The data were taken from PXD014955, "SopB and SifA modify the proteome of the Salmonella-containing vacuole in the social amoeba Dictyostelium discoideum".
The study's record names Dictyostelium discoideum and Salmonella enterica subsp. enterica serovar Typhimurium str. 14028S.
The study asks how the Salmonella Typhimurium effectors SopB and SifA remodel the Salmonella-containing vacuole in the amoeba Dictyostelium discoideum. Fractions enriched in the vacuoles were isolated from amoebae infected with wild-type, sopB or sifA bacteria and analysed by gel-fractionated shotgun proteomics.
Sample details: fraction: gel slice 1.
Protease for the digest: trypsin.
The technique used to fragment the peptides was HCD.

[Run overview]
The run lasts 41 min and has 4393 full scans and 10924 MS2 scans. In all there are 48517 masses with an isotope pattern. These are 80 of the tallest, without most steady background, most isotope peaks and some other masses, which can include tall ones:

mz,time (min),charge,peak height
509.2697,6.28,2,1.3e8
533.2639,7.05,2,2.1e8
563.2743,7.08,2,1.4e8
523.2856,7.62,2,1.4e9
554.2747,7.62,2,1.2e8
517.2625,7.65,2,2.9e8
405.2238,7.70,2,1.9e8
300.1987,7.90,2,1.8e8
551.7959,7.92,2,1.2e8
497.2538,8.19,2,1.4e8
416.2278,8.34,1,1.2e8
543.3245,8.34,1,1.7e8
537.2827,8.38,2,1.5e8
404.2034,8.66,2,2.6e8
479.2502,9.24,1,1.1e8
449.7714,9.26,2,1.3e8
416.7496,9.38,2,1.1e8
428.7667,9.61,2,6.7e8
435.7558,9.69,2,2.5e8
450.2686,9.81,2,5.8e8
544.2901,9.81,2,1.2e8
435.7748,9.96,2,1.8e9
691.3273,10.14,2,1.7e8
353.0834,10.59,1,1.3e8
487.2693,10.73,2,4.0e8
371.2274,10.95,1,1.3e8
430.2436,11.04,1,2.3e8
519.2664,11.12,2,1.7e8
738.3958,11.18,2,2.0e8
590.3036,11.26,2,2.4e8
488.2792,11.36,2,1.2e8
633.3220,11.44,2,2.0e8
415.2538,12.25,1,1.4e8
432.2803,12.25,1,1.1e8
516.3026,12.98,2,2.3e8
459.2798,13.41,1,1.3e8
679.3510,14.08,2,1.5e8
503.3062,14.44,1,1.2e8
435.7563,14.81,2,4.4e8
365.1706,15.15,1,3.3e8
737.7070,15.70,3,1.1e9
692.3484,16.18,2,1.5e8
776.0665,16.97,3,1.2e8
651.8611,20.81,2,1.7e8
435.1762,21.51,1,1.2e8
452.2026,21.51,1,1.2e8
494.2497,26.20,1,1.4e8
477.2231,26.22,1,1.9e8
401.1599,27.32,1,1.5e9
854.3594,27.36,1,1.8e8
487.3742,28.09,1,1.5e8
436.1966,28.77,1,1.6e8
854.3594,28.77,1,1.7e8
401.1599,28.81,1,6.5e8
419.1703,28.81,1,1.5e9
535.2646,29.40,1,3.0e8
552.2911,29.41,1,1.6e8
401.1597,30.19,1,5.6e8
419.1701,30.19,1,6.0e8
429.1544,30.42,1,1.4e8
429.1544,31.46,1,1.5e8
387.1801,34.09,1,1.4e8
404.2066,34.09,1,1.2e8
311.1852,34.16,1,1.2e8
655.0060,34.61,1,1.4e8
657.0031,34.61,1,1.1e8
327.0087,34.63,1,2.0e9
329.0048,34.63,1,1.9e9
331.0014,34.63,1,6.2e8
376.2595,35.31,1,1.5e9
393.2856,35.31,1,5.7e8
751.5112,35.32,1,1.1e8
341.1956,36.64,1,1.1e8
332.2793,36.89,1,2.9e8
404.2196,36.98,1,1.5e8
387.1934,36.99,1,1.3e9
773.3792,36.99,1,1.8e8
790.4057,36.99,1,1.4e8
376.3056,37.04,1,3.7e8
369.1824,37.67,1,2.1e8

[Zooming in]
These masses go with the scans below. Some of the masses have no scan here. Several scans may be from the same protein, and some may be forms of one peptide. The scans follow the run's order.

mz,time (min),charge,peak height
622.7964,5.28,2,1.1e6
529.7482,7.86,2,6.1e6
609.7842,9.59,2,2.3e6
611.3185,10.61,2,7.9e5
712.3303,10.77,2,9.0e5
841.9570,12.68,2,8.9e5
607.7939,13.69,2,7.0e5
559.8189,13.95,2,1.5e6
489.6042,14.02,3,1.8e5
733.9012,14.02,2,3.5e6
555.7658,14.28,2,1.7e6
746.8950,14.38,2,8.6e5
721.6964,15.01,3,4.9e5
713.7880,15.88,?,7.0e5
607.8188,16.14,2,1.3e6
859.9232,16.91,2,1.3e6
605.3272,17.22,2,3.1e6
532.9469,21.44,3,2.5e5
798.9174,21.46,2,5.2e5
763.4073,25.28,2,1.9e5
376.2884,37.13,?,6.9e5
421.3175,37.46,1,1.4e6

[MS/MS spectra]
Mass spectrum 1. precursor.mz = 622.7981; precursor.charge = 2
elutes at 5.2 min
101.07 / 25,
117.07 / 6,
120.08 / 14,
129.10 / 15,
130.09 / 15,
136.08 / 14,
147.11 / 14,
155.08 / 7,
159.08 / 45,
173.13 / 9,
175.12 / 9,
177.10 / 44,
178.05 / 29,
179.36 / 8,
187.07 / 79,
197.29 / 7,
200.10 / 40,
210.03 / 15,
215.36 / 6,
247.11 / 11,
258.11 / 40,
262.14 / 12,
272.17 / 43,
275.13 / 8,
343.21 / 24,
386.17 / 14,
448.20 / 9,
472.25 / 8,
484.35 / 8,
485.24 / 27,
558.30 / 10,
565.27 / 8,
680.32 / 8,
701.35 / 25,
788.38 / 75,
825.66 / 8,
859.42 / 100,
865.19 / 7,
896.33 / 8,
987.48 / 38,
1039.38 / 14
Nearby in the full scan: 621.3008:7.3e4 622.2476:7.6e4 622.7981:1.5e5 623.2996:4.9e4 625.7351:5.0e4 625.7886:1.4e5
Matched peaks:
ion	m/z
y1	175.12
y2	272.17
y3	343.21
y4	472.25
y6	701.35
y7	788.38
y8	859.42
y9	987.48
y11^2+	565.27
b2	187.07
b3	258.11
b4	386.17
y9-18^2+	485.24
a2	159.08
internal AQ	200.10
Imm-Q	101.07
Candidate sequences: {"DAAQASTQEAPR": "almost certain"}

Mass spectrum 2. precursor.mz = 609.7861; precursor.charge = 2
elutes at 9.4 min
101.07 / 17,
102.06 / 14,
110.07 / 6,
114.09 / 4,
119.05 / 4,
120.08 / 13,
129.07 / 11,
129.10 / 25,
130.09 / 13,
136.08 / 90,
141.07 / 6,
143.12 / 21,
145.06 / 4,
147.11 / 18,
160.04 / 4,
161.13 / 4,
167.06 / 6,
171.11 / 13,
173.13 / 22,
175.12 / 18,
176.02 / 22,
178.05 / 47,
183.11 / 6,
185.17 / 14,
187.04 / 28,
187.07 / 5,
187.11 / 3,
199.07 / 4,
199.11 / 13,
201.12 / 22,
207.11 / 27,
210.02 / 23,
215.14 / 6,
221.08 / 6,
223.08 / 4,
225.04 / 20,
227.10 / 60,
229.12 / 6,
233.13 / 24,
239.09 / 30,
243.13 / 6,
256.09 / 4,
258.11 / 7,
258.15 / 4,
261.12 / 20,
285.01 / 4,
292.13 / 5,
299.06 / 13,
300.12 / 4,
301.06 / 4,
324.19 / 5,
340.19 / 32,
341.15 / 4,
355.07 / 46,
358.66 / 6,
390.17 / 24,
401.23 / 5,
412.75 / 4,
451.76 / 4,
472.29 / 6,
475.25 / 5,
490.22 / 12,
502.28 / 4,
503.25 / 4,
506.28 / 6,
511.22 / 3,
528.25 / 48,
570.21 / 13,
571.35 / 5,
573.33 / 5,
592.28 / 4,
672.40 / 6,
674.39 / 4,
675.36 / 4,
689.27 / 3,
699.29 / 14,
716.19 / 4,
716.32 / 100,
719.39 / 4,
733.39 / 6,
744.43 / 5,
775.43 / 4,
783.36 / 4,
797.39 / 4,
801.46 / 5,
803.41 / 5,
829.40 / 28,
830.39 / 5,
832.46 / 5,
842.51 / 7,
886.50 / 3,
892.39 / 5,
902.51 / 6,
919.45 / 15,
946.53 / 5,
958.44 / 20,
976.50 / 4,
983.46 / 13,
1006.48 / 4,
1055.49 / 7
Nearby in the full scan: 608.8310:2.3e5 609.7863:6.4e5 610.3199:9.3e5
Matched peaks:
ion	m/z
y1	147.11
y4	490.22
y6	716.32
y6^2+	358.66
y7	829.40
y8	958.44
y9	1055.49
y9^2+	528.25
b2	261.12
b3	390.17
b4	503.25
y1-18	129.10
y1-17	130.09
y6-17	699.29
a2	233.13
a4	475.25
internal PEL	340.19
internal PEN	341.15
internal PENND	570.21
Imm-E	102.06
Imm-Y	136.08
Candidate sequences: {"YPELPENNDK": "almost certain"}

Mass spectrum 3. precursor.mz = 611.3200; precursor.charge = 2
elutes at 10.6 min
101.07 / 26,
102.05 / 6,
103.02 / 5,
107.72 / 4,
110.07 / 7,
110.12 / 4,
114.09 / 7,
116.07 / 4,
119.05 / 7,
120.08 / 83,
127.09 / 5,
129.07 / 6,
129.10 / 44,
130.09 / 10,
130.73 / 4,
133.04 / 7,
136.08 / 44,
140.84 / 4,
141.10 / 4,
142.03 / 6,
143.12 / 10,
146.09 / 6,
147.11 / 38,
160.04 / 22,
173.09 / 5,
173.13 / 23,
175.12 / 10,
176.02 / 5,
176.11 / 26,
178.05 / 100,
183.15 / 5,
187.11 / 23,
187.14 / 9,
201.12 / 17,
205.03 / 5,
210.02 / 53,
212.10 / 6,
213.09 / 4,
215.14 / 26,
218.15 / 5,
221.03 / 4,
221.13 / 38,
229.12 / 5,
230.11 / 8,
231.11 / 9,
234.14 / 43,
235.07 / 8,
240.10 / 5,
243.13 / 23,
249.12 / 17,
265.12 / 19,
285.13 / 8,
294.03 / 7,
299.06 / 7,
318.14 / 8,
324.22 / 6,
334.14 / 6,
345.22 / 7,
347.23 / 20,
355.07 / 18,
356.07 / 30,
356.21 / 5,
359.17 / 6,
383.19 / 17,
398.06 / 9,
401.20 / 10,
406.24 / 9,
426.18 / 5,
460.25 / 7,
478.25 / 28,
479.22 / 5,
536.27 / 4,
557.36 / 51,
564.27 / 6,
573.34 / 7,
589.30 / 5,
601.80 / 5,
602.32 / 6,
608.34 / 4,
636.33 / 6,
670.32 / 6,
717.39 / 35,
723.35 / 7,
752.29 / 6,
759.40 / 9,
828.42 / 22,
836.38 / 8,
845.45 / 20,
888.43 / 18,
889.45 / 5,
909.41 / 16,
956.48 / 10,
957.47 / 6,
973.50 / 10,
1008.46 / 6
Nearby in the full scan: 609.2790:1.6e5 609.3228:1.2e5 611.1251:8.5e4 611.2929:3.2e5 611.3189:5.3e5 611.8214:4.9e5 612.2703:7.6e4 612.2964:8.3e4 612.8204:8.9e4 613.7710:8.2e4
Matched peaks:
ion	m/z
y1	147.11
y2	234.14
y3	347.23
y5	557.36
y6	717.39
y7	845.45
y8	973.50
b2	249.12
y1-18	129.10
y1-17	130.09
y7-17	828.42
y8-17	956.48
y8-18^2+	478.25
b2-18	231.11
b3-18	359.17
a2	221.13
p-18^2+	602.32
internal PLL	324.22
Imm-Q	101.07
Imm-F	120.08
Imm-C(cam)	133.04
Candidate sequences: {"FTQQC[Carbamidomethyl]PLLSK": "almost certain"}

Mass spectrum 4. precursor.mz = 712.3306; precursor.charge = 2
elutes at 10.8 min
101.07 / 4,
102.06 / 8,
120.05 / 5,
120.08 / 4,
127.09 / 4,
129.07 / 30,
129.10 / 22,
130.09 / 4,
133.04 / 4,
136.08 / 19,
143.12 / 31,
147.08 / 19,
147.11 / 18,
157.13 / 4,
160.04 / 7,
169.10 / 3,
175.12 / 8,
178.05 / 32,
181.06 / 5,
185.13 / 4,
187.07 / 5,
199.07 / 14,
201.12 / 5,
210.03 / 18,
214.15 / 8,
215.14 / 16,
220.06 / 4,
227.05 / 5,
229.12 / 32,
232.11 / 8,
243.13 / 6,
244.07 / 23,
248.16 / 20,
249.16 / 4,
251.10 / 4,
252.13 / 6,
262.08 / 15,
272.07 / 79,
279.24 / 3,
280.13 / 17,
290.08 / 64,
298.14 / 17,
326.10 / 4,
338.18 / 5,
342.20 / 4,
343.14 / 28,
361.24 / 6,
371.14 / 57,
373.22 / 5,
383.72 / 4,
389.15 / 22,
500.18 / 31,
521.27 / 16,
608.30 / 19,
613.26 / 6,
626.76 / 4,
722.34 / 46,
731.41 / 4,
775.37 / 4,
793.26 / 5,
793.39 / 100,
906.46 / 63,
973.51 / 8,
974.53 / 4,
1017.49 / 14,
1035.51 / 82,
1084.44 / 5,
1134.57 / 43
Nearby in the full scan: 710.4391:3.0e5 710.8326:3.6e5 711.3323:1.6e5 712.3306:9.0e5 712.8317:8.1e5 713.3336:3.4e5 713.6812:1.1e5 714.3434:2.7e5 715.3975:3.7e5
Matched peaks:
ion	m/z
y1	147.11
y2	248.16
y3	361.24
y4	521.27
y5	608.30
y6	722.34
y7	793.39
y8	906.46
y9	1035.51
y10	1134.57
b2	290.08
b3	389.15
y1-18	129.10
y1-17	130.09
y7-18	775.37
y9-18	1017.49
b2-18	272.07
b3-18	371.14
b4-18	500.18
b5-18	613.26
a1	102.06
a2	262.08
internal LA-28	157.13
internal LA	185.13
internal VE-28	201.12
internal LT	215.14
internal VE	229.12
internal EL	243.13
internal VEL	342.20
Imm-C(cam)	133.04
Candidate sequences: {"EC[Carbamidomethyl]VELANSC[Carbamidomethyl]LTK": "almost certain"}

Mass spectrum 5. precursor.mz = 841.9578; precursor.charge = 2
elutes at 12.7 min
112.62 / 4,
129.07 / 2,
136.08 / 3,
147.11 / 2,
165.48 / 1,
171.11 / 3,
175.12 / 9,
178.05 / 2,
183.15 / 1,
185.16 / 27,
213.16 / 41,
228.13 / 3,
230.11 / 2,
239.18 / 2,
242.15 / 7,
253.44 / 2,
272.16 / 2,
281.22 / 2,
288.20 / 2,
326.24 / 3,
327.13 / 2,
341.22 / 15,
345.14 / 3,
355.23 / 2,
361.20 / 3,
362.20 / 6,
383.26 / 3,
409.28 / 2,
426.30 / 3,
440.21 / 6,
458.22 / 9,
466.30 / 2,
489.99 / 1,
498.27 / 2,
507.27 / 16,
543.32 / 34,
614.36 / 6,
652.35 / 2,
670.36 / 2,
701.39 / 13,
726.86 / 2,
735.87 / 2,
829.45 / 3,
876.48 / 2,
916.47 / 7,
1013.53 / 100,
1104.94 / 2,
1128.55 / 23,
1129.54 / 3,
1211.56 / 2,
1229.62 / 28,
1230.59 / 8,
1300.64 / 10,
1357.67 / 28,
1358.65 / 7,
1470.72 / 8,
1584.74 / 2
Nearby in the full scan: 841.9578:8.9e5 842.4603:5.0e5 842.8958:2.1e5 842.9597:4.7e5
Matched peaks:
ion	m/z
y1	175.12
y2	288.20
y5	543.32
y6	614.36
y7	701.39
y8	829.45
y9	916.47
y10	1013.53
y10^2+	507.27
y11	1128.55
y12	1229.62
y13	1300.64
y14	1357.67
y15^2+	735.87
b2	213.16
b3	326.24
b4	383.26
y10-18^2+	498.27
y15-18^2+	726.86
a2	185.16
internal GA	129.07
internal IG	171.11
internal GAT	230.11
internal IGA	242.15
internal GTI	272.16
internal GATD	345.14
internal LIGA	355.23
Candidate sequences: {"VLIGATDPSQSAPGTIR": "almost certain"}

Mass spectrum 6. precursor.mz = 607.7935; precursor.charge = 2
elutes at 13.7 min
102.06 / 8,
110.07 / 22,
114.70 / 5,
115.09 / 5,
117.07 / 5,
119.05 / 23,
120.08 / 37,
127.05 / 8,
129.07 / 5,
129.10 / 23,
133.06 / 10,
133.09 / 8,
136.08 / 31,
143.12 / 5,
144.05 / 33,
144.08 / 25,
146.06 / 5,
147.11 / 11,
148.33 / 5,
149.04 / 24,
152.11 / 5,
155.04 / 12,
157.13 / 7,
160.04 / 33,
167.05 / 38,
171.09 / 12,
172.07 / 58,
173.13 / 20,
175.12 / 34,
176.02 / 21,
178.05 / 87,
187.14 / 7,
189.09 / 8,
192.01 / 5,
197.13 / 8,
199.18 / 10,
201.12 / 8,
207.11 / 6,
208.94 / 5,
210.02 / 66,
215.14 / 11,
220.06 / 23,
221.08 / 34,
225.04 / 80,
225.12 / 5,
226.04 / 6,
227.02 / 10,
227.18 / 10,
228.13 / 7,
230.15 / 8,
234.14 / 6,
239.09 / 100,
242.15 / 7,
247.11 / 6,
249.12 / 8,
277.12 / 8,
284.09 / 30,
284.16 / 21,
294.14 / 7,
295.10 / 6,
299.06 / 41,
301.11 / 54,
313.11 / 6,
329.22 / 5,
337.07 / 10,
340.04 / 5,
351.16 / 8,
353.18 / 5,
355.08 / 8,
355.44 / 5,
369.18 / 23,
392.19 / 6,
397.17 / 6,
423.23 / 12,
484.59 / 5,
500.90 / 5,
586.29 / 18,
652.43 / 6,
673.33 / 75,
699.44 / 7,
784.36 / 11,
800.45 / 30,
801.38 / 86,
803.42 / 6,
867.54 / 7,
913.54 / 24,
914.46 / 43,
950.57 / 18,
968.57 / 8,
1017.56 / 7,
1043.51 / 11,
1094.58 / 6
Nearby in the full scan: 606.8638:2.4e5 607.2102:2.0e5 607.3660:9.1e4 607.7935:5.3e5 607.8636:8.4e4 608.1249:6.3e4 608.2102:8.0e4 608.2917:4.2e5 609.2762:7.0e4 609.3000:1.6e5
Matched peaks:
ion	m/z
y1	175.12
y3	423.23
y4	586.29
y5	673.33
y6	801.38
y7	914.46
y8	1043.51
b2	172.07
b3	301.11
y6-17	784.36
y6-18^2+	392.19
b2-17	155.04
b3-17	284.09
b4-17	397.17
Imm-E	102.06
Imm-F	120.08
Imm-Y	136.08
Candidate sequences: {"GNELQSYFTR": "almost certain"}

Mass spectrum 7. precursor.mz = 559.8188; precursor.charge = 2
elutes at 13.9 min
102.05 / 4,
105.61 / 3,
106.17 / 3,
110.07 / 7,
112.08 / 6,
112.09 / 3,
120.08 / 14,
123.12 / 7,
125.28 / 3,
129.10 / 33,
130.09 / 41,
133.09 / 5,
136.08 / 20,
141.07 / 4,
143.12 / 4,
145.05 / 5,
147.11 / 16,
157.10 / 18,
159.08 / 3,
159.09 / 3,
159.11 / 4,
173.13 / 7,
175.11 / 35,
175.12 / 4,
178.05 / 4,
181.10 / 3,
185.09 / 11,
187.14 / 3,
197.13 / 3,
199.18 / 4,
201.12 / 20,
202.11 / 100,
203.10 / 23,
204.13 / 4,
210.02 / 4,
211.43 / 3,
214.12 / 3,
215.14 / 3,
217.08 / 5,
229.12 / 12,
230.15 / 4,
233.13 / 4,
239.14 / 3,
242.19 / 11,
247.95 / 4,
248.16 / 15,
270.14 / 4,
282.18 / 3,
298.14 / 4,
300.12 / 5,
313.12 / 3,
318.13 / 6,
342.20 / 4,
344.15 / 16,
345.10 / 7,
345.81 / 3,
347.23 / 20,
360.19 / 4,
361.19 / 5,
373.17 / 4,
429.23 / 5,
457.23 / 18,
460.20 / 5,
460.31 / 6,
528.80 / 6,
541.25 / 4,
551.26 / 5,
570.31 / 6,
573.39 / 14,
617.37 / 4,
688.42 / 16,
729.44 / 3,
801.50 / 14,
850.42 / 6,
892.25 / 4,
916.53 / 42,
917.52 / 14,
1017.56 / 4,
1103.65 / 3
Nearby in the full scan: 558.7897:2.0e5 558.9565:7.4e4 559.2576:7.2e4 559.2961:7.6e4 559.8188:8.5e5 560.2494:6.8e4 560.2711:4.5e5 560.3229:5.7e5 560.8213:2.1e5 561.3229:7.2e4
Matched peaks:
ion	m/z
y1	147.11
y2	248.16
y3	347.23
y4	460.31
y5	573.39
y6	688.42
y7	801.50
y8	916.53
b2	203.10
b3	318.13
y1-18	129.10
y1-17	130.09
y2-18	230.15
b2-18	185.09
b3-18	300.12
a2	175.11
internal LDL	342.20
internal DLD	344.15
internal DLDL	457.23
Candidate sequences: {"TTDLDLIVTK": "almost certain"}

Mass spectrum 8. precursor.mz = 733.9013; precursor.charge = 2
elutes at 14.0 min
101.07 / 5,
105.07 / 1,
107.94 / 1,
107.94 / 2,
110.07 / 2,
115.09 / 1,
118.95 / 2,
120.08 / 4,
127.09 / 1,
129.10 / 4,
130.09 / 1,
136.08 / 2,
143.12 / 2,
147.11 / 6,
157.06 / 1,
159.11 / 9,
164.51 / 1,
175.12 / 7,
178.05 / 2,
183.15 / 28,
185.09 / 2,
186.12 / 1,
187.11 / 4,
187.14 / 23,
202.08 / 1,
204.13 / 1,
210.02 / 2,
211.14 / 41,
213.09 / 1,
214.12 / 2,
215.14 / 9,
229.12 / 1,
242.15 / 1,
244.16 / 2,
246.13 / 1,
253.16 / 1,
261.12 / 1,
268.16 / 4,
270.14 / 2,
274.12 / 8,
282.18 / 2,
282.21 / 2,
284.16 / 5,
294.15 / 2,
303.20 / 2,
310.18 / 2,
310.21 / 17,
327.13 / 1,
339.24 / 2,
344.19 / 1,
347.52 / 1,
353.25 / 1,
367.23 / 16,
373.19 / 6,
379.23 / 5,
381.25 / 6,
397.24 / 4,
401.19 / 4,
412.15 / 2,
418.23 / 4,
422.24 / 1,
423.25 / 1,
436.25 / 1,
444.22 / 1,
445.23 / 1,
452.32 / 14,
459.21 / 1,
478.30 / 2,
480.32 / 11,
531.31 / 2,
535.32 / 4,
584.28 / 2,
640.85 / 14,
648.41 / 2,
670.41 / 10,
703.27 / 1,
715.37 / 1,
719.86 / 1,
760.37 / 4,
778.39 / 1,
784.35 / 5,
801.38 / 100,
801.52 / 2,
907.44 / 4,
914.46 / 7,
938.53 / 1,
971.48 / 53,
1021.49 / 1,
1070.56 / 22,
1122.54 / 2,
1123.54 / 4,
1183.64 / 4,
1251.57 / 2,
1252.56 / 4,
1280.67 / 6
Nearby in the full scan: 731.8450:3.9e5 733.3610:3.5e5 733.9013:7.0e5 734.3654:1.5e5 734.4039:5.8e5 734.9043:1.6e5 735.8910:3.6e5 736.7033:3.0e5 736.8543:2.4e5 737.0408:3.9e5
Matched peaks:
ion	m/z
y1	175.12
y7	801.38
y7^2+	401.19
y8	914.46
y9	971.48
y10	1070.56
y11	1183.64
y12^2+	640.85
b2	187.11
b3	284.16
b4	397.24
y7-17	784.35
b4-18	379.23
b5-18	478.30
b6-18	535.32
b7-18	648.41
a2	159.11
internal PL-28	183.15
internal PL	211.14
internal GLP	268.16
internal VPL	310.21
internal PLVG	367.23
internal PLVGL	480.32
Imm-Q	101.07
Candidate sequences: {"SVPLVGLPGTNQER": "almost certain"}

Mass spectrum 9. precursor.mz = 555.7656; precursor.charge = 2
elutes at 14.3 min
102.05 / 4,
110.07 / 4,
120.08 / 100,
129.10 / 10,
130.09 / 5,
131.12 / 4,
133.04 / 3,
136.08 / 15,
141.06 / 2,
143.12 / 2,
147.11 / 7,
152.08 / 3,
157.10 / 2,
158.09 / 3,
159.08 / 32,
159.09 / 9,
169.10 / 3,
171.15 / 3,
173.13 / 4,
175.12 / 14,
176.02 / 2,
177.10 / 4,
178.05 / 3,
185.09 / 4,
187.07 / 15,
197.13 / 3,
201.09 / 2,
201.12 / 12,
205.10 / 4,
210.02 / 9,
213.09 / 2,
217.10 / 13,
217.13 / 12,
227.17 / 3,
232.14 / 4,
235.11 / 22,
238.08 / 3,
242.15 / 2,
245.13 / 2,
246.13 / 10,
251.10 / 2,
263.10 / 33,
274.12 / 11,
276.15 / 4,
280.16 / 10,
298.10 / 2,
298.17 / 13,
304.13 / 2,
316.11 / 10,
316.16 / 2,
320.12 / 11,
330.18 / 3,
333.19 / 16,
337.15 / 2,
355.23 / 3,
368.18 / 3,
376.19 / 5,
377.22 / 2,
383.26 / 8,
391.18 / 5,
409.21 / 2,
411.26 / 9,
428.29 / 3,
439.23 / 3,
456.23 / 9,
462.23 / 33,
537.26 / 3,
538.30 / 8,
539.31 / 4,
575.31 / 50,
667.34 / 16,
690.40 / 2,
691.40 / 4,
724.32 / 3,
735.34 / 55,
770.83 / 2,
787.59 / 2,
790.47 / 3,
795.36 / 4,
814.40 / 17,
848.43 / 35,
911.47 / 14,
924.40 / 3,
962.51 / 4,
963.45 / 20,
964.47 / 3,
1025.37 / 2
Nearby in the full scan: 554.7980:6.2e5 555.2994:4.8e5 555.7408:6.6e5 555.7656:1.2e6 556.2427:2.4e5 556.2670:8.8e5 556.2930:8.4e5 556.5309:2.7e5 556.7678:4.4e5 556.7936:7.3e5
Matched peaks:
ion	m/z
y1	175.12
y2	232.14
y3	333.19
y4	462.23
y5	575.31
y6	735.34
y6^2+	368.18
y7	848.43
y8	963.45
b2	263.10
b3	376.19
y1-17	158.09
y3-17	316.16
a2	235.11
internal TG-18	141.06
internal TG	159.08
internal LC[Carbamidomethyl]-28	246.13
internal LC[Carbamidomethyl]	274.12
Imm-E	102.05
Imm-F	120.08
Imm-C(cam)	133.04
Candidate sequences: {"FDLC[Carbamidomethyl]IETGR": "almost certain"}

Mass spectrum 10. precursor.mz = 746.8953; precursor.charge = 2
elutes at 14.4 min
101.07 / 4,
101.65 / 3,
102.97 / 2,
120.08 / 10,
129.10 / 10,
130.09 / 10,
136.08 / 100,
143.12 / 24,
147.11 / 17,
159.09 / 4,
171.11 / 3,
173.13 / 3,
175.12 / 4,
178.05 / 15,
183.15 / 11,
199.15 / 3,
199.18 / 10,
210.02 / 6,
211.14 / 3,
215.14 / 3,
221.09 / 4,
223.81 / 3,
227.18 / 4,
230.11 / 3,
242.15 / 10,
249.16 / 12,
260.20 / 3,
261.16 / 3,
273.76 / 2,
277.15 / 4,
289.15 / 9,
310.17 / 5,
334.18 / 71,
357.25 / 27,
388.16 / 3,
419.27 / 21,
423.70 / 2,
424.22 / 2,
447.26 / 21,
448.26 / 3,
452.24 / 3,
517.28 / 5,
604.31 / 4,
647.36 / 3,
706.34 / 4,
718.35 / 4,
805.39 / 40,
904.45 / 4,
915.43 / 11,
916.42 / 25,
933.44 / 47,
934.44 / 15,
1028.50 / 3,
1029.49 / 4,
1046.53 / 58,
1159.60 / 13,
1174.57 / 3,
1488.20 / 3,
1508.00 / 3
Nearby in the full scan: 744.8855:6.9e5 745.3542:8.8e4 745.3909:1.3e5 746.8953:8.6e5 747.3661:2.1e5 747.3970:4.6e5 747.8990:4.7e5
Matched peaks:
ion	m/z
y1	147.11
y2	260.20
y3	357.25
y4	517.28
y5	604.31
y6	718.35
y7	805.39
y8	933.44
y9	1046.53
y10	1159.60
b2	171.11
b3	334.18
b4	447.26
y1-18	129.10
y1-17	130.09
y8-18	915.43
y8-17	916.42
y9-18	1028.50
y9-17	1029.49
a2	143.12
a4	419.27
internal PL-28	183.15
internal LL-28	199.18
internal PL	211.14
internal GY	221.09
internal LL	227.18
internal LQ	242.15
internal YL-28	249.16
internal YL	277.15
Imm-Q	101.07
Imm-Y	136.08
Candidate sequences: {"LGYLLQSNSC[Carbamidomethyl]PLK": "almost certain"}

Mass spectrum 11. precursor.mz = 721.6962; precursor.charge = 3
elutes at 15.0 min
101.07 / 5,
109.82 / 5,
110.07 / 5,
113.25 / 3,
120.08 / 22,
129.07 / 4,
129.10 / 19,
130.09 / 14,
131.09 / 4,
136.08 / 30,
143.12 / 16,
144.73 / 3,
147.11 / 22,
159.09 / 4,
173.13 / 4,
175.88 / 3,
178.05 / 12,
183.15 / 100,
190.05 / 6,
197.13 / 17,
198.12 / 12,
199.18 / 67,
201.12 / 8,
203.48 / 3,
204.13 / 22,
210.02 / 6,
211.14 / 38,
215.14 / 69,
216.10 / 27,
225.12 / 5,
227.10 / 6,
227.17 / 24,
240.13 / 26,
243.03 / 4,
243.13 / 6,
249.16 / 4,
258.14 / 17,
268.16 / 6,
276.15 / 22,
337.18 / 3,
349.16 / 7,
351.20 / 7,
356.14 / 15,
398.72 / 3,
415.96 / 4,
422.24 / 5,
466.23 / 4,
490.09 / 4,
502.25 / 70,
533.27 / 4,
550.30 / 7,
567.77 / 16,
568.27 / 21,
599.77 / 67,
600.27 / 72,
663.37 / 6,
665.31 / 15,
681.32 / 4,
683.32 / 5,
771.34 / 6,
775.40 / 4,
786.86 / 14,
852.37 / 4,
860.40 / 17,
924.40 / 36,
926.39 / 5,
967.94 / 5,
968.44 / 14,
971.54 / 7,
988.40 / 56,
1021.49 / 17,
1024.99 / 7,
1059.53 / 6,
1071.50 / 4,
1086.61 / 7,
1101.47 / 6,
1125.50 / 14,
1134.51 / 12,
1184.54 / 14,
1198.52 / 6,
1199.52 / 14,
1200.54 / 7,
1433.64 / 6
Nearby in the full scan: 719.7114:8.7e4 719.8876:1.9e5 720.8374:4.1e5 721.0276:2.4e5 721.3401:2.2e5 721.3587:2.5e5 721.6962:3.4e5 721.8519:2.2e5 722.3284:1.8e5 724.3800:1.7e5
Matched peaks:
ion	m/z
y1	147.11
y2	276.15
y4	502.25
y5	665.31
y9	1125.50
y11^2+	681.32
y13^2+	786.86
y14^2+	860.40
y16^2+	967.94
y17^3+	683.32
b2	227.17
y1-18	129.10
y1-17	130.09
y2-18	258.14
a2	199.18
internal PNH	349.16
internal PEE	356.14
Imm-Q	101.07
Imm-H	110.07
Imm-F	120.08
Imm-Y	136.08
y16^2+ M+1	968.44
Candidate sequences: {"LLSQFPNHVANQFYPEEK via the M+2 peak": "almost certain"}

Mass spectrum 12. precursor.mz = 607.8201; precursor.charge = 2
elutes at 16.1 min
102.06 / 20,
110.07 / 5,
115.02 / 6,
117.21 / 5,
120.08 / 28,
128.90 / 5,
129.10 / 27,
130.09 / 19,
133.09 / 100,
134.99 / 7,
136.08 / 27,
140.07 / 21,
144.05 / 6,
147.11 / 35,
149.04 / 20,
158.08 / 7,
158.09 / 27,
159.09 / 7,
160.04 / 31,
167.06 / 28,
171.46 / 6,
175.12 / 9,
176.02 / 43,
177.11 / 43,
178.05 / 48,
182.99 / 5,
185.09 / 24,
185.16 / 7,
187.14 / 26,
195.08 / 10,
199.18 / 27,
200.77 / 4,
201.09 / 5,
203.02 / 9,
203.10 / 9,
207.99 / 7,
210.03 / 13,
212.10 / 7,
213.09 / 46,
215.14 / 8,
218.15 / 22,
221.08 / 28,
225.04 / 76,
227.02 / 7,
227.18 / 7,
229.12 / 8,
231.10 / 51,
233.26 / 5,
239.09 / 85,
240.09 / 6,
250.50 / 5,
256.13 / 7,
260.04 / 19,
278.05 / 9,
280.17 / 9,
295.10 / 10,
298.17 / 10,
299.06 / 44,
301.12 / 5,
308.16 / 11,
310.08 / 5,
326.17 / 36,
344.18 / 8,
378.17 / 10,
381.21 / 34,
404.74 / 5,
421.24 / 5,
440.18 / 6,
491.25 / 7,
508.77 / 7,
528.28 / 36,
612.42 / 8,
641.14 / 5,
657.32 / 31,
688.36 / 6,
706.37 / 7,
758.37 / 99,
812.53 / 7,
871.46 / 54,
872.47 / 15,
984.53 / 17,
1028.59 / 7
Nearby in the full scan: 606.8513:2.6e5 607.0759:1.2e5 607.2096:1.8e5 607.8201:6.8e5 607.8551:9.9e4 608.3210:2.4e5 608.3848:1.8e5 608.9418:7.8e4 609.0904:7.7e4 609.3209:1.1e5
Matched peaks:
ion	m/z
y1	147.11
y2	218.15
y3	381.21
y4	528.28
y5	657.32
y6	758.37
y7	871.46
y8	984.53
b2	231.10
b3	344.18
y1-18	129.10
y1-17	130.09
b2-18	213.09
b3-18	326.17
a1	102.06
a2	203.10
internal TEF	378.17
internal EFY	440.18
internal LTEF	491.25
Imm-F	120.08
Imm-Y	136.08
Candidate sequences: {"ETILTEFYAK": "almost certain"}

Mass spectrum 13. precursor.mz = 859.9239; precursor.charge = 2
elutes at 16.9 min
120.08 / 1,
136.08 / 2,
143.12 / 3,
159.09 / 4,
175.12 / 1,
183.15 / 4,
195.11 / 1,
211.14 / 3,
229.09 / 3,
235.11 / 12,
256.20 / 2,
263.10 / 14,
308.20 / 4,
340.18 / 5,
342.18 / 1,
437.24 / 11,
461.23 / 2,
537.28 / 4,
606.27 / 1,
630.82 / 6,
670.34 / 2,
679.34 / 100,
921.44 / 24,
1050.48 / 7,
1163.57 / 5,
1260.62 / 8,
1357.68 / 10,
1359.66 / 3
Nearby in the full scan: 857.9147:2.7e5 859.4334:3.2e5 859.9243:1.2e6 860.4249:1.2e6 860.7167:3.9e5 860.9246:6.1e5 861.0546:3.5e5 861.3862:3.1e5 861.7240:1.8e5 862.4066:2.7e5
Matched peaks:
ion	m/z
y1	175.12
y4	537.28
y8	921.44
y8^2+	461.23
y9	1050.48
y10	1163.57
y11	1260.62
y11^2+	630.82
y12	1357.68
y12^2+	679.34
b2	263.10
y12-18^2+	670.34
a2	235.11
internal PI-28	183.15
internal PP	195.11
internal PI	211.14
internal PPI	308.20
internal PIE	340.18
internal PPIE	437.24
Imm-F	120.08
Candidate sequences: {"DFVPPIEPASESQFR": "almost certain"}

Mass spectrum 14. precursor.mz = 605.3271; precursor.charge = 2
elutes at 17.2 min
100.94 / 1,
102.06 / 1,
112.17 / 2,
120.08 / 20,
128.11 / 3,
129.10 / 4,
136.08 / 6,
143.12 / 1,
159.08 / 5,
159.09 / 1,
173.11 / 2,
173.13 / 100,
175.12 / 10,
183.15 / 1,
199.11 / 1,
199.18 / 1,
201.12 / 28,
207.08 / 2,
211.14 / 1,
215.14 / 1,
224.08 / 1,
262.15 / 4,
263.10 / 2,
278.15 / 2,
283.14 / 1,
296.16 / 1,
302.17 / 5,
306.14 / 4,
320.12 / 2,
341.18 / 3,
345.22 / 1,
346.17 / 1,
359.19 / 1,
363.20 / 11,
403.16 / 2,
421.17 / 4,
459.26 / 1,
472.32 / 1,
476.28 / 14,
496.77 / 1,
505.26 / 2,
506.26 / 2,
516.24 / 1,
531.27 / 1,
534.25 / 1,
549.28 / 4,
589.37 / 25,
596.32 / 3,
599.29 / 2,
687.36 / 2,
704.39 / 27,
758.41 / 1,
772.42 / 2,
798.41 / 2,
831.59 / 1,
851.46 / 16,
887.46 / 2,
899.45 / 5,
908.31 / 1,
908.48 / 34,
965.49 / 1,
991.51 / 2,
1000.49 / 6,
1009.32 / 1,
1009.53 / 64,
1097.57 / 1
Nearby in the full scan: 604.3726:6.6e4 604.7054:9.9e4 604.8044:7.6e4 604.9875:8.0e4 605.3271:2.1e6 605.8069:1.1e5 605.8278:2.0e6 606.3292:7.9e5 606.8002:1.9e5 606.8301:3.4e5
Matched peaks:
ion	m/z
y1	175.12
y2	262.15
y3	363.20
y4	476.28
y5	589.37
y6	704.39
y7	851.46
y8	908.48
y9	1009.53
y9^2+	505.26
b2	201.12
b3	302.17
b4	359.19
b5	506.26
y3-17	346.17
y6-17	687.36
b4-18	341.18
a2	173.13
p-18^2+	596.32
internal TG	159.08
internal IT	215.14
internal FD	263.10
internal TGF	306.14
internal GFD	320.12
internal TGFD	421.17
Imm-F	120.08
Candidate sequences: {"SITGFDLLTSR": "almost certain"}

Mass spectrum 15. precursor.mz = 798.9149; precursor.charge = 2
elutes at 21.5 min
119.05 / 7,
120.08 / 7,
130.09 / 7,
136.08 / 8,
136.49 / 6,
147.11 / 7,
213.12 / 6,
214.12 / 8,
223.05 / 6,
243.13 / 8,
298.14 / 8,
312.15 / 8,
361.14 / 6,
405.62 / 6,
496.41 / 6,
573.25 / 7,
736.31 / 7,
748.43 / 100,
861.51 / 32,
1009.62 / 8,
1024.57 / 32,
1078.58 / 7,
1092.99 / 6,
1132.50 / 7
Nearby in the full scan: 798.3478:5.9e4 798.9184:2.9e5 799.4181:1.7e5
Matched peaks:
ion	m/z
y6	748.43
y7	861.51
y8	1024.57
b5	573.25
b6	736.31
b3-18	298.14
Imm-Y	136.08
Candidate sequences: {"DSLEQYIPYSLIR": "highly likely"}

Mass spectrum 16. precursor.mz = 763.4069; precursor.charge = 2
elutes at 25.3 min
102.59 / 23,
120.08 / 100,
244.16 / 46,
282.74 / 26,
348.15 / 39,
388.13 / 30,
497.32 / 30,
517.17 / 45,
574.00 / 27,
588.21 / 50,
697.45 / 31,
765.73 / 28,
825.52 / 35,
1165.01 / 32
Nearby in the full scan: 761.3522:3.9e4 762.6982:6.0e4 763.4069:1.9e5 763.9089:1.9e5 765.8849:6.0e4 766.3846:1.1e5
Matched peaks:
ion	m/z
y2	244.16
y7	825.52
b3	388.13
b4	517.17
b5	588.21
internal FEA	348.15
Imm-F	120.08
Candidate sequences: {"C[Pyro-carbamidomethyl]PFEAIQIINLPK": "more likely than not"}

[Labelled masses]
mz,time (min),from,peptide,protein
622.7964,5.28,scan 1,DAAQASTQEAPR,napA
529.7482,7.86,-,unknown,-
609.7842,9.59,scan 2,YPELPENNDK,napA
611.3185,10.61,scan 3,FTQQC[Carbamidomethyl]PLLSK,napA
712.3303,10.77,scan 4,EC[Carbamidomethyl]VELANSC[Carbamidomethyl]LTK,napA
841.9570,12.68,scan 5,VLIGATDPSQSAPGTIR,ndkM
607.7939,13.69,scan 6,GNELQSYFTR,abcE1
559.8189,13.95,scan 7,TTDLDLIVTK,napA
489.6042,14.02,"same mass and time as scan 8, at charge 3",SVPLVGLPGTNQER,ndkM
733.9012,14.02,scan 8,SVPLVGLPGTNQER,ndkM
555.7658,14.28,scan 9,FDLC[Carbamidomethyl]IETGR,ndkM
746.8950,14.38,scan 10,LGYLLQSNSC[Carbamidomethyl]PLK,napA
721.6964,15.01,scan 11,LLSQFPNHVANQFYPEEK via the M+2 peak,napA
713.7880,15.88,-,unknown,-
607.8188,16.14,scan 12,ETILTEFYAK,napA
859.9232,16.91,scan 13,DFVPPIEPASESQFR,napA
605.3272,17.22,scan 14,SITGFDLLTSR,napA
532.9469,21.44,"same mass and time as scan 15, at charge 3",DSLEQYIPYSLIR,napA
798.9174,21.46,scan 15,DSLEQYIPYSLIR,napA
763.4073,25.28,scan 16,C[Pyro-carbamidomethyl]PFEAIQIINLPK (uncertain),"abcE1, if the peptide is right"
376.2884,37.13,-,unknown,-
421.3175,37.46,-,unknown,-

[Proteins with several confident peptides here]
- Scans 1, 2, 3, 4, 7, 10, 11, 12, 13, 14 and 15: 11 peptides of Nck-associated protein 1 homolog (napA, Q869Q3). These scans cover residues 57-77, 322-333, 494-506, 575-592, 598-609, 654-668, 775-784, 917-926 and 1114-1136 of its 1160 residues.
- Scans 5, 8 and 9: 3 peptides of Nucleoside diphosphate kinase, mitochondrial (ndkM, P34093). These scans cover residues 61-74 and 157-182 of its 220 residues.